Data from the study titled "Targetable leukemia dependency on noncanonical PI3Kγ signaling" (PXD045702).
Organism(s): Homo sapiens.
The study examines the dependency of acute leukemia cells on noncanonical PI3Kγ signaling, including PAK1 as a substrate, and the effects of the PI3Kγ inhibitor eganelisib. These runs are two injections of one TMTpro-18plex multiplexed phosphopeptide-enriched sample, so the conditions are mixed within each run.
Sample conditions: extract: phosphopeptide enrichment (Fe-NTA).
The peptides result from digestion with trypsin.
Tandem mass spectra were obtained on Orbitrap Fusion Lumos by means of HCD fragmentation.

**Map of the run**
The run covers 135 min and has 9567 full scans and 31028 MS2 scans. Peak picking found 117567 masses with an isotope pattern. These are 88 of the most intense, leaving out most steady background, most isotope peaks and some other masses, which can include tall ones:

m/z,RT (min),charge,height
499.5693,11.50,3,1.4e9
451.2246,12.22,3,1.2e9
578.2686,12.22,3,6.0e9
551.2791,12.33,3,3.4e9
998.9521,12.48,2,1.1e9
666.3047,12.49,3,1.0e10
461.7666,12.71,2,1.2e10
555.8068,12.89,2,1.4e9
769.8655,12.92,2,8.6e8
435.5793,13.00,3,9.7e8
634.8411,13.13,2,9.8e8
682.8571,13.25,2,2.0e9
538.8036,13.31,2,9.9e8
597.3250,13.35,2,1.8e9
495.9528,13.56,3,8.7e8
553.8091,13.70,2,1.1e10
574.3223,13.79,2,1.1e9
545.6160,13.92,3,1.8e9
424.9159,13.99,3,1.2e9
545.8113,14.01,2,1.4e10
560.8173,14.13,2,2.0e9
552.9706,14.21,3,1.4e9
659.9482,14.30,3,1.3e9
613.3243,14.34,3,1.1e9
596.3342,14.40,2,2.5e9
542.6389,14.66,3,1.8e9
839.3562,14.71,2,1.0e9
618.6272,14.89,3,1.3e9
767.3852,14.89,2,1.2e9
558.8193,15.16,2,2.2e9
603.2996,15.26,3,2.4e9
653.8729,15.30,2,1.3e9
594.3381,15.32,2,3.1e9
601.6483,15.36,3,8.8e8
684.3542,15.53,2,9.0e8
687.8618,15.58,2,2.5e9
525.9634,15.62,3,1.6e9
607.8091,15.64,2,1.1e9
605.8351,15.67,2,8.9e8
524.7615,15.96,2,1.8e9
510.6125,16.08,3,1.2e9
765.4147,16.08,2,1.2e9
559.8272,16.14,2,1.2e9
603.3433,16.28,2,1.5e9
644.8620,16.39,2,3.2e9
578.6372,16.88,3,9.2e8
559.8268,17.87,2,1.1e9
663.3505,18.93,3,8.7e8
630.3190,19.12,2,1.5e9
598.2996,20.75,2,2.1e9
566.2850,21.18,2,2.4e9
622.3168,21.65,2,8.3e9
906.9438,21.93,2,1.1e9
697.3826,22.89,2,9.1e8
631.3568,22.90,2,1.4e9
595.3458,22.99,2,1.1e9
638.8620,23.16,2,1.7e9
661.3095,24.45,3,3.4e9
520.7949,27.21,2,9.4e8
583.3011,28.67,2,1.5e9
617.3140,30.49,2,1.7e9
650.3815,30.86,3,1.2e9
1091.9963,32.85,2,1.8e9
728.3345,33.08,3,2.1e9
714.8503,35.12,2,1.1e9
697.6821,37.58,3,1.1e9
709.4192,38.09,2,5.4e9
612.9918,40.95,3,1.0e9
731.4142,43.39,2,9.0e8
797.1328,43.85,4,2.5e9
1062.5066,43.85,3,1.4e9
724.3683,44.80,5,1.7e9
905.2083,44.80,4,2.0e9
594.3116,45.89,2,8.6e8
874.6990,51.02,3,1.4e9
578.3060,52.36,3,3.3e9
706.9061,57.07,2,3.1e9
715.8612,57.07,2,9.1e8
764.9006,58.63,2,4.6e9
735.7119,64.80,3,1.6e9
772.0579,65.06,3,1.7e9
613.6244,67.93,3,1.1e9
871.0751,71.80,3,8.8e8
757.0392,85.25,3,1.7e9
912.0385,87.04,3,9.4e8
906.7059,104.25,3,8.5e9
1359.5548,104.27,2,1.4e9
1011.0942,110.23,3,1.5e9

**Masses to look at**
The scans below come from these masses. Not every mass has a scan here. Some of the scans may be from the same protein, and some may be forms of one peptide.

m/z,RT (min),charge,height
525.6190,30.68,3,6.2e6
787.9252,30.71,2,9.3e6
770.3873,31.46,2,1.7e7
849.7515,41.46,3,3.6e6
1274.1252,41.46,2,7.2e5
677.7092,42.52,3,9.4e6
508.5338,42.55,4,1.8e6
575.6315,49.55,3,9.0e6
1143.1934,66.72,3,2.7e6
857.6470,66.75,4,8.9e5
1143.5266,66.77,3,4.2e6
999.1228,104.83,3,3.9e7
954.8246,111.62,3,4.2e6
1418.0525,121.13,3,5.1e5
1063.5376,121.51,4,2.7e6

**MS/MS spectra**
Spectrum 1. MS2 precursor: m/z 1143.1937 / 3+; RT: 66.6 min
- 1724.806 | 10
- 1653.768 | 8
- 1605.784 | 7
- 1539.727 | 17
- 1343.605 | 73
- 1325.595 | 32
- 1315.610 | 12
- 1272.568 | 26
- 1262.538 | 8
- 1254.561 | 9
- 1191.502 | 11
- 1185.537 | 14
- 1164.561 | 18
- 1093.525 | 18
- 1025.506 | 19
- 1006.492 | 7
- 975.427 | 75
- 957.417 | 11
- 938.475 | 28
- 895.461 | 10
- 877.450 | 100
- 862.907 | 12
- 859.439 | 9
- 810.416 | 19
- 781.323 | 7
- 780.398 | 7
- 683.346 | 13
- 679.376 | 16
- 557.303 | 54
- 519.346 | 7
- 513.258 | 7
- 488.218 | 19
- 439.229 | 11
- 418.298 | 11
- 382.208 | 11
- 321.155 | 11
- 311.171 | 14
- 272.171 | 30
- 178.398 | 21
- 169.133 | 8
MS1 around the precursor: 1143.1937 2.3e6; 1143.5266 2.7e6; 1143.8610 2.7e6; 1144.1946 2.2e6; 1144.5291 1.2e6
Labelled peaks: 272.171 y_2 +PR | 557.303 y_5 +PST | 781.323 y_7 +GS(ph) | 975.427 y_9 +PP | 488.218 y_9^2 | 1191.502 y_11 +SE | 1262.538 y_12 +A | 418.298 b_1 +(tmtpro)-L | 519.346 b_2 +T | 679.376 b_3 +C(cam) | 810.416 b_4 +M | 938.475 b_5 +Q | 1025.506 b_6 +S | 1185.537 b_7 +C(cam) | 1272.568 b_8 +S | 1343.605 b_9 +A | 1539.727 b_11 +PV | 1653.768 b_12 +N | 1724.806 b_13 +A | 683.346 y_7-H3PO4 | 780.398 y_8-H3PO4 | 877.450 y_9-H3PO4 | 957.417 y_9-H2O | 439.229 y_9-H3PO4^2 | 1006.492 y_10-H3PO4 | 1093.525 y_11-H3PO4 | 1164.561 y_12-H3PO4 | 1605.784 y_17-H3PO4 | 1254.561 b_8-H2O | 1325.595 b_9-H2O | 1315.610 a_9 | 311.171 internal PVN | 382.208 internal APVN
Assignment: (tmtpro)-LTC(cam)MQSC(cam)SAPVNAGPSSLASEPPGS(ph)PSTPR
Match confidence: almost certain
Protein: Tonsoku-like protein (TONSL, Q96HA7)

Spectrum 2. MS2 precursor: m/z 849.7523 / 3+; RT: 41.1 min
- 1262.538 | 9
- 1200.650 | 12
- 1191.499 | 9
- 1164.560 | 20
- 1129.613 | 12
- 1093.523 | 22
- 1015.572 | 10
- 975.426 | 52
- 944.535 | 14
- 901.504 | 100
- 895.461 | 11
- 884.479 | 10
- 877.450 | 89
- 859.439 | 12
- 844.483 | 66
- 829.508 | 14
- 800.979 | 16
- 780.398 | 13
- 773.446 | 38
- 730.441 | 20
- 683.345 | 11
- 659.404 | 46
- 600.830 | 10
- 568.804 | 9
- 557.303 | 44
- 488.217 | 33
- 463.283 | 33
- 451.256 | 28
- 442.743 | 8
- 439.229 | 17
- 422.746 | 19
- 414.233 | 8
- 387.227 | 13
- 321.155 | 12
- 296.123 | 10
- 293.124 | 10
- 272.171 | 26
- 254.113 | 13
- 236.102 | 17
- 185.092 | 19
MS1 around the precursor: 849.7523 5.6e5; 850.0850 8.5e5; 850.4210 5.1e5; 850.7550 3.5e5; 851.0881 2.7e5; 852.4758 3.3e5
Relative to scan 1, this peptide measures about 880.32 Da lighter. Shared peaks include scan 1's y_2, y_5, y_9, y_9^2, y_11 and y_12. Shifted by that mass: that scan's b_9 to 463.283 (b_2 here), b_11 to 659.404 (b_4 here), b_12 to 773.446 (b_5 here), b_13 to 844.483 (b_6 here).
Labelled peaks: 272.171 y_2 +PR | 557.303 y_5 +PST | 975.426 y_9 | 488.217 y_9^2 | 1191.499 y_11 +SE | 1262.538 y_12 +A | 463.283 b_2 +(tmtpro)-SA | 659.404 b_4 +PV | 773.446 b_5 +N | 844.483 b_6 +A | 901.504 b_7 +G | 683.345 y_7-H3PO4 | 780.398 y_8-H3PO4 | 877.450 y_9-H3PO4 | 439.229 y_9-H3PO4^2 | 1093.523 y_11-H3PO4 | 1164.560 y_12-H3PO4 | 884.479 b_7-NH3 | 185.092 internal PS
Assignment: (tmtpro)-SAPVNAGPSSLASEPPGS(ph)PSTPR
Match confidence: almost certain
Protein: Tonsoku-like protein (TONSL, Q96HA7)

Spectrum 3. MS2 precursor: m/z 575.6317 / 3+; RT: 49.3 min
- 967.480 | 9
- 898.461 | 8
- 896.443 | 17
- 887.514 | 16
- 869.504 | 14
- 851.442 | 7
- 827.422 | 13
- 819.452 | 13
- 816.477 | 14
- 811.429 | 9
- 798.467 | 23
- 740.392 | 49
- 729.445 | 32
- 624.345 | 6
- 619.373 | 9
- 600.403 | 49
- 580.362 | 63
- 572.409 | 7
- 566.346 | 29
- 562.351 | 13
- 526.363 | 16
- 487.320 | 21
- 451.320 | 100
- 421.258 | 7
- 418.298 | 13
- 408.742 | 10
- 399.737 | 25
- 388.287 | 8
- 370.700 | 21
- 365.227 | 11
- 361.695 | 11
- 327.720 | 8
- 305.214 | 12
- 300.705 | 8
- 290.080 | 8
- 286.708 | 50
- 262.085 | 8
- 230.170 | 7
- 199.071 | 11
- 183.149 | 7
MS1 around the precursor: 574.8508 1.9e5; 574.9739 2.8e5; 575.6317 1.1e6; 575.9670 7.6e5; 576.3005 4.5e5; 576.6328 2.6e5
Labelled peaks: 451.320 y_1 +K(tmtpro) | 580.362 y_2 +E | 740.392 y_3 +C(cam) | 370.700 y_3^2 | 811.429 y_4 +A | 898.461 y_5 +S | 418.298 b_1 +(tmtpro)-I | 827.422 b_4 +S(ph)IE | 562.351 y_2-H2O | 361.695 y_3-H2O^2 | 487.320 b_2-H3PO4 | 600.403 b_3-H3PO4 | 729.445 b_4-H3PO4 | 816.477 b_5-H3PO4 | 896.443 b_5-H2O | 887.514 b_6-H3PO4 | 967.480 b_6-H2O | 262.085 internal C(cam)E-CO | 290.080 internal C(cam)E | 305.214 cleaved tag
Assignment: (tmtpro)-IS(ph)IESAC(cam)EK(tmtpro)
Match confidence: almost certain
Protein: Mediator of RNA polymerase II transcription subunit 17 (MED17, Q9NVC6)

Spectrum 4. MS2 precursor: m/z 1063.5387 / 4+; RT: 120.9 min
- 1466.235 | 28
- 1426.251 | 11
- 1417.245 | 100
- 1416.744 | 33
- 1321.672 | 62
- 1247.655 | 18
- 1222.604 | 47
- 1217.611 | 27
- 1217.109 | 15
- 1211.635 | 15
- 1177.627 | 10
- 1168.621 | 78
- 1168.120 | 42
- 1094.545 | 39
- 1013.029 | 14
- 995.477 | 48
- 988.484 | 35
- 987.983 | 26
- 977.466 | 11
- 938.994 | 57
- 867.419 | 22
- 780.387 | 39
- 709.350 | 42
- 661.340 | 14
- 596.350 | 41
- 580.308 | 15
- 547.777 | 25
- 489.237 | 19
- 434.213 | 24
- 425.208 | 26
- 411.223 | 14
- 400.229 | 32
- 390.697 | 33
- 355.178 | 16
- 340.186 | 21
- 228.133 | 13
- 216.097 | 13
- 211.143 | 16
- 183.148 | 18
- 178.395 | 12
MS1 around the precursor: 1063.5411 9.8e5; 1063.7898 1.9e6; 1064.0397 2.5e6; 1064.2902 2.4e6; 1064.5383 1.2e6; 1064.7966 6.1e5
Labelled peaks: 400.229 y_4 | 596.350 y_6 +PV | 987.983 y_18^2 | 1217.109 y_22^2 | 580.308 b_3 +(tmtpro)-GSM | 709.350 b_4 +E | 780.387 b_5 +A | 867.419 b_6 +S | 995.477 b_7 +Q | 1094.545 b_8 +V | 1222.604 b_9 +Q | 1321.672 b_10 +V | 938.994 y_18-H3PO4^2 | 1168.120 y_22-H3PO4^2 | 1211.635 y_23-H3PO4^2 | 1416.744 y_27-H3PO4^2 | 977.466 b_7-H2O | 183.148 internal PL-CO | 211.143 internal PL | 216.097 internal SQ | 228.133 internal QV | 340.186 internal PLE | 411.223 internal PLEA | 988.484 y_18^2+i | 1168.621 y_22-H3PO4^2+i | 1217.611 y_22^2+i | 1417.245 y_27-H3PO4^2+i
Assignment: (tmtpro)-GSMEASQVQVPLEASPITFPPPC(cam)APERPPIS(ph)PVPGAR
Match confidence: highly likely
Protein: Isoform PML-2 of Protein PML (PML, P29590-8) (or a close relative)

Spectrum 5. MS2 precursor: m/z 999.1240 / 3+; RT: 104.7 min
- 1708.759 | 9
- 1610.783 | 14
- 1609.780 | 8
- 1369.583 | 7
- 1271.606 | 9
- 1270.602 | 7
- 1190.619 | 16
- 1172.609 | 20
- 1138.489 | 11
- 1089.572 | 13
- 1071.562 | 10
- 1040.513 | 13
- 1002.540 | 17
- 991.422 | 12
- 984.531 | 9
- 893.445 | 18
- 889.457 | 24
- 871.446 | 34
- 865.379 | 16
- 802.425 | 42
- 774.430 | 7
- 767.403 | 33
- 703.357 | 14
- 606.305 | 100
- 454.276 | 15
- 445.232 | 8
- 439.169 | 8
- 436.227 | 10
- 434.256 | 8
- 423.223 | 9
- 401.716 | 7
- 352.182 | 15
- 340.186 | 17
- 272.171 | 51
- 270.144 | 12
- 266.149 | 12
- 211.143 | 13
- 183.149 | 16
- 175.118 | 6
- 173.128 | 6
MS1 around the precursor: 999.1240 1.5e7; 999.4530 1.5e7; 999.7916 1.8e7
Labelled peaks: 175.118 y_1 +R | 272.171 y_2 +P | 439.169 y_3 +S(ph) | 865.379 y_7 | 434.256 b_1 +(tmtpro)-E | 606.305 b_3 +GD | 703.357 b_4 +P | 802.425 b_5 +V | 889.457 b_6 +S | 1002.540 b_7 +L | 1089.572 b_8 +S | 1190.619 b_9 +T | 454.276 y_4-H3PO4 | 767.403 y_7-H3PO4 | 991.422 y_9-H3PO4 | 1138.489 y_10-H3PO4 | 871.446 b_6-H2O | 984.531 b_7-H2O | 1071.562 b_8-H2O | 1172.609 b_9-H2O | 774.430 a_5 | 183.149 internal PL-CO | 211.143 internal PL | 340.186 internal PLE
Assignment: (tmtpro)-EGDPVSLSTPLETEFGS(ph)PSELS(ph)PR
Match confidence: almost certain
Protein: Telomerase Cajal body protein 1 (WRAP53, Q9BUR4)

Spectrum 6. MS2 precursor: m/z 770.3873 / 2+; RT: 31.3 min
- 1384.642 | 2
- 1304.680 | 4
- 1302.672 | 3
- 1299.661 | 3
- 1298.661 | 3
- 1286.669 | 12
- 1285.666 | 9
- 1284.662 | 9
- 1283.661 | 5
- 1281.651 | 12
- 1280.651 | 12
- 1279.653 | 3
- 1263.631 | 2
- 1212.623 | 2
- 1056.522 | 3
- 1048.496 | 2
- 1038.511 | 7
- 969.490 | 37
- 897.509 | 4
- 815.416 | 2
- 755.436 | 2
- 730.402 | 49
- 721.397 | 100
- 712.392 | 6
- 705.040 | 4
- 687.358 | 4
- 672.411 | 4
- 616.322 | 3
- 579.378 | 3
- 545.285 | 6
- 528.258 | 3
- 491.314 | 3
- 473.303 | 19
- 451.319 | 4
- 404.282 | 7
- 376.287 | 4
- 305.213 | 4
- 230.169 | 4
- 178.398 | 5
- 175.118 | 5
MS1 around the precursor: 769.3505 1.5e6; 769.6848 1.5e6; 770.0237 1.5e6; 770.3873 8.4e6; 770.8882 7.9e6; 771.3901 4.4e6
Labelled peaks: 175.118 y_1 +R | 545.285 y_5 | 616.322 y_6 +A | 687.358 y_7 +A | 815.416 y_8 +Q | 969.490 y_10 +PG | 404.282 b_1 +(tmtpro)-V | 528.258 y_5-NH3 | 1038.511 y_11-H3PO4 | 473.303 b_2-H3PO4 | 755.436 b_5-H3PO4 | 897.509 b_7-H3PO4 | 376.287 a_1 | 721.397 precursor-H3PO4^2 | 305.213 cleaved tag
Assignment: (tmtpro)-VS(ph)PGQAAPAMAR
Match confidence: almost certain
Protein: Tonsoku-like protein (TONSL, Q96HA7)

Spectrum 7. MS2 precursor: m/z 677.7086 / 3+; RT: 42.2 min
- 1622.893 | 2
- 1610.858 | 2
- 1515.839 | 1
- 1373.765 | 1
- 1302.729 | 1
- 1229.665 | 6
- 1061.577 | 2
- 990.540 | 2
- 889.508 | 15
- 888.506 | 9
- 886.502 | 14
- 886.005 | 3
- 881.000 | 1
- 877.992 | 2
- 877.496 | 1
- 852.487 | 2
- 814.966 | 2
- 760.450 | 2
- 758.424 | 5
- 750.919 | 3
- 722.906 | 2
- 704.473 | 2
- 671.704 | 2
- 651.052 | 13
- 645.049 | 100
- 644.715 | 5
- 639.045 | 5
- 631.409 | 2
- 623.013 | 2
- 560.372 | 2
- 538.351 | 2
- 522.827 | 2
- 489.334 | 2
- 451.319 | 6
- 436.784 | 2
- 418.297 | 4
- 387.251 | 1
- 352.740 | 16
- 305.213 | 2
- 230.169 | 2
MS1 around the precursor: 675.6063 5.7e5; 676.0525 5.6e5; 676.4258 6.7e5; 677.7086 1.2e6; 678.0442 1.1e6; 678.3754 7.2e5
Labelled peaks: 451.319 y_1 +K(tmtpro) | 704.473 y_3 +PR | 352.740 y_3^2 | 418.297 b_1 +(tmtpro)-L | 489.334 b_2 +A | 560.372 b_3 +A | 631.409 b_4 +A | 760.450 b_5 +E | 990.540 b_7 +ET | 1061.577 b_8 +A | 387.251 y_4-H3PO4^2 | 436.784 y_5-H3PO4^2 | 522.827 y_7-H3PO4^2 | 1302.729 y_9-H3PO4 | 1373.765 y_10-H3PO4 | 722.906 y_11-H3PO4^2 | 1515.839 y_12-H3PO4 | 758.424 y_12-H3PO4^2 | 1229.665 b_10-H3PO4 | 645.049 precursor-H3PO4^3 | 671.704 precursor-H2O^3 | 305.213 cleaved tag
Assignment: (tmtpro)-LAAAEETAVS(ph)PRK(tmtpro)
Match confidence: almost certain
Protein: Protein PAXX (PAXX, Q9BUH6)

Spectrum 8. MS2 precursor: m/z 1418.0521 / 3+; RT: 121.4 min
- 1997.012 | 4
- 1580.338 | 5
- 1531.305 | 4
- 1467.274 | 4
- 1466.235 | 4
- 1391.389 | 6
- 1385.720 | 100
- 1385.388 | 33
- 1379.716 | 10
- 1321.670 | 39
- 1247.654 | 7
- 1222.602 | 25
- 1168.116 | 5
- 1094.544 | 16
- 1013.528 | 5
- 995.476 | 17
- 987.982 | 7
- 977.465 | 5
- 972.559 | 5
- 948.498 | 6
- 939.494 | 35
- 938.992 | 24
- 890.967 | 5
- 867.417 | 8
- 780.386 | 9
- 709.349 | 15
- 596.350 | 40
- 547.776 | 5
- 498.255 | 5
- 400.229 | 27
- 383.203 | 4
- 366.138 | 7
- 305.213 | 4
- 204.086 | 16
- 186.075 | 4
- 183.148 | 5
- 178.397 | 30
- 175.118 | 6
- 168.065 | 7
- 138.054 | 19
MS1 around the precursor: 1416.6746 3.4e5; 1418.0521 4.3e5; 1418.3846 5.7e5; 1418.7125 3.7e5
Labelled peaks: 175.118 y_1 +R | 400.229 y_4 +PGA | 596.350 y_6 +PV | 987.982 y_18^2 | 709.349 b_4 | 780.386 b_5 +A | 867.417 b_6 +S | 995.476 b_7 +Q | 1094.544 b_8 +V | 1222.602 b_9 +Q | 1321.670 b_10 +V | 383.203 y_4-NH3 | 972.559 y_10-H3PO4 | 938.992 y_18-H3PO4^2 | 1168.116 y_22-H3PO4^2 | 977.465 b_7-H2O | 498.255 internal PLEAS | 305.213 cleaved tag | 939.494 y_18-H3PO4^2+i
Assignment: (tmtpro)-GSMEASQVQVPLEASPITFPPPC(cam)APERPPIS(ph)PVPGAR picked at isotope +1
Match confidence: highly likely
Protein: Isoform PML-2 of Protein PML (PML, P29590-8) (or a close relative)

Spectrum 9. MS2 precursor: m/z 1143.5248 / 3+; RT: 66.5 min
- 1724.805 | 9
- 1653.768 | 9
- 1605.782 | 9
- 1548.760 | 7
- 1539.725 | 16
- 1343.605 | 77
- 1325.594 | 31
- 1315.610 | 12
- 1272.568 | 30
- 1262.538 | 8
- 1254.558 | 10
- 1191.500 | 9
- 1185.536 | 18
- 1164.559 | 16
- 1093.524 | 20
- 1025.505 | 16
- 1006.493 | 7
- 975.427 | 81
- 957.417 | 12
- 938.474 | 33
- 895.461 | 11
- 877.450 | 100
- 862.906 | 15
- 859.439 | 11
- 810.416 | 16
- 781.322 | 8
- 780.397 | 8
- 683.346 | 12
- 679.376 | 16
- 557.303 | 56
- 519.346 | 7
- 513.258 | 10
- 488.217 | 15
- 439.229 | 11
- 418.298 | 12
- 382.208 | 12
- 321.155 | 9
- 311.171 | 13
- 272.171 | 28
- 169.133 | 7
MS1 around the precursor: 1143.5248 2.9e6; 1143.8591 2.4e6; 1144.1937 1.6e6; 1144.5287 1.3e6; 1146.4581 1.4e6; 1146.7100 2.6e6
Labelled peaks: 272.171 y_2 +PR | 557.303 y_5 +PST | 781.322 y_7 +GS(ph) | 975.427 y_9 +PP | 488.217 y_9^2 | 1191.500 y_11 +SE | 1262.538 y_12 +A | 418.298 b_1 +(tmtpro)-L | 519.346 b_2 +T | 679.376 b_3 +C(cam) | 810.416 b_4 +M | 938.474 b_5 +Q | 1025.505 b_6 +S | 1185.536 b_7 +C(cam) | 1272.568 b_8 +S | 1343.605 b_9 +A | 1539.725 b_11 +PV | 1653.768 b_12 +N | 1724.805 b_13 +A | 683.346 y_7-H3PO4 | 780.397 y_8-H3PO4 | 877.450 y_9-H3PO4 | 957.417 y_9-H2O | 439.229 y_9-H3PO4^2 | 1006.493 y_10-H3PO4 | 1093.524 y_11-H3PO4 | 1164.559 y_12-H3PO4 | 1548.760 y_16-H3PO4 | 1605.782 y_17-H3PO4 | 1254.558 b_8-H2O | 1325.594 b_9-H2O | 1315.610 a_9 | 311.171 internal PVN | 382.208 internal APVN
Assignment: (tmtpro)-LTC(cam)MQSC(cam)SAPVNAGPSSLASEPPGS(ph)PSTPR picked at isotope +1
Match confidence: almost certain
Protein: Tonsoku-like protein (TONSL, Q96HA7)

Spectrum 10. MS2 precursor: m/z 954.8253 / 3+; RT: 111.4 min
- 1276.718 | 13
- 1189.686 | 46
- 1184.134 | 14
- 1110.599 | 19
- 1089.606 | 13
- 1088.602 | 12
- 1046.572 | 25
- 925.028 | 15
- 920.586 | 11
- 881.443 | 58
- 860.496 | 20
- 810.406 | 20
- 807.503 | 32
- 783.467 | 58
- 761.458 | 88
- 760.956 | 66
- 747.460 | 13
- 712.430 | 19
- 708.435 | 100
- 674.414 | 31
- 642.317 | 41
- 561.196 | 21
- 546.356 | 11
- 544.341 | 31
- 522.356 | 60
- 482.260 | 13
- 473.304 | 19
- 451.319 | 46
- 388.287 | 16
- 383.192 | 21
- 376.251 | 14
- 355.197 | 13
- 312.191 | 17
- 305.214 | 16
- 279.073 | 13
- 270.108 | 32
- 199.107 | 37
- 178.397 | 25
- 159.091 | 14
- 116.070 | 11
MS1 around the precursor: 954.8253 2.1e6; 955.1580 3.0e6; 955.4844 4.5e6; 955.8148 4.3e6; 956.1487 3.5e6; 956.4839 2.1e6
Labelled peaks: 116.070 y_1 +P | 376.251 b_1 +(tmtpro)-A | 546.356 b_3 +GL | 674.414 b_5 +GA | 860.496 b_6 +W | 1088.602 b_8 +VE | 760.956 b_9^2 +K(tmtpro) | 199.107 y_2-H3PO4 | 279.073 y_2-H2O | 312.191 y_3-H3PO4 | 159.091 immonium W | 305.214 cleaved tag | 761.458 b_9^2+i | 1089.606 b_8+i
Assignment: (tmtpro)-AGLGAWVEK(tmtpro)PTEQDQFSLT(ph)P
Match confidence: highly likely
Protein: Double-stranded RNA-specific editase 1 (ADARB1, P78563)

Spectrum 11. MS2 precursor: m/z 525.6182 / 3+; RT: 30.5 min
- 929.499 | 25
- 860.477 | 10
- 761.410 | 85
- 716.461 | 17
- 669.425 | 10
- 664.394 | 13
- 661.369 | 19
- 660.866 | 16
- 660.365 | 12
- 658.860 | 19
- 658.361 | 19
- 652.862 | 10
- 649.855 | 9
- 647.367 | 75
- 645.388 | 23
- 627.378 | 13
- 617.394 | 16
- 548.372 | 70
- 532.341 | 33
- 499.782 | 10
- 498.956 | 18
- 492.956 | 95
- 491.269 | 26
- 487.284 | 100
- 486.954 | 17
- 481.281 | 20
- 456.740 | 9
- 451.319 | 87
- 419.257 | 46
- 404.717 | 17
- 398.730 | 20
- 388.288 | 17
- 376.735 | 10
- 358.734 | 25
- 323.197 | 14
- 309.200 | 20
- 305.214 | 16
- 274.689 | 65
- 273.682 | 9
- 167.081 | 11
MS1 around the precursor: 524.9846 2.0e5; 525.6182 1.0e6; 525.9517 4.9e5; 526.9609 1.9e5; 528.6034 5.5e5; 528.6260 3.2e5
Labelled peaks: 451.319 y_1 +K(tmtpro) | 548.372 y_2 +P | 274.689 y_2^2 | 419.257 b_1 +(tmtpro)-N | 532.341 b_2 +L | 647.367 b_3 +D | 761.410 b_4 +N | 860.477 b_5 +V | 617.394 y_3-H3PO4 | 309.200 y_3-H3PO4^2 | 716.461 y_4-H3PO4 | 358.734 y_4-H3PO4^2 | 929.499 b_6-H3PO4 | 492.956 precursor-H3PO4^3 | 305.214 cleaved tag
Assignment: (tmtpro)-NLDNVS(ph)PK(tmtpro)
Match confidence: almost certain
Protein: Double-stranded RNA-specific editase 1 (ADARB1, P78563)

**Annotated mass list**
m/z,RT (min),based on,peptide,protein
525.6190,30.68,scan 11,(tmtpro)-NLDNVS(ph)PK(tmtpro),ADARB1
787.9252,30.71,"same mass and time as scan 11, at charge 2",(tmtpro)-NLDNVS(ph)PK(tmtpro),ADARB1
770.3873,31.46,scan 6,(tmtpro)-VS(ph)PGQAAPAMAR,TONSL
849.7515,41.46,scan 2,(tmtpro)-SAPVNAGPSSLASEPPGS(ph)PSTPR,TONSL
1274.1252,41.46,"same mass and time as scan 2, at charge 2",(tmtpro)-SAPVNAGPSSLASEPPGS(ph)PSTPR,TONSL
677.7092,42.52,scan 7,(tmtpro)-LAAAEETAVS(ph)PRK(tmtpro),PAXX
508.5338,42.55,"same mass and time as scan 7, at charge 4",(tmtpro)-LAAAEETAVS(ph)PRK(tmtpro),PAXX
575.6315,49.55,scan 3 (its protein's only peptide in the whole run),(tmtpro)-IS(ph)IESAC(cam)EK(tmtpro),MED17 (rests on one peptide)
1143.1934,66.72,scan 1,(tmtpro)-LTC(cam)MQSC(cam)SAPVNAGPSSLASEPPGS(ph)PSTPR,TONSL
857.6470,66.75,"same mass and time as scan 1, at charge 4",(tmtpro)-LTC(cam)MQSC(cam)SAPVNAGPSSLASEPPGS(ph)PSTPR,TONSL
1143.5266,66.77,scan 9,(tmtpro)-LTC(cam)MQSC(cam)SAPVNAGPSSLASEPPGS(ph)PSTPR picked at isotope +1,TONSL
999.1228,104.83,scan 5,(tmtpro)-EGDPVSLSTPLETEFGS(ph)PSELS(ph)PR,WRAP53
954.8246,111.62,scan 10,(tmtpro)-AGLGAWVEK(tmtpro)PTEQDQFSLT(ph)P,ADARB1
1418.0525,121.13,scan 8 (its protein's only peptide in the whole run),(tmtpro)-GSMEASQVQVPLEASPITFPPPC(cam)APERPPIS(ph)PVPGAR picked at isotope +1,PML (or a close relative) (rests on one peptide)
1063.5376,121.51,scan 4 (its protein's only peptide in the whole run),(tmtpro)-GSMEASQVQVPLEASPITFPPPC(cam)APERPPIS(ph)PVPGAR,PML (or a close relative) (rests on one peptide)

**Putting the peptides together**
- Scans 1, 2, 6 and 9: 3 peptides of Tonsoku-like protein (TONSL, Q96HA7). These scans cover residues 718-729 and 881-910 of its 1378 residues.
- Scans 10 and 11: 2 peptides of Double-stranded RNA-specific editase 1 (ADARB1, P78563). These scans cover residues 21-28 and 722-741 of its 741 residues.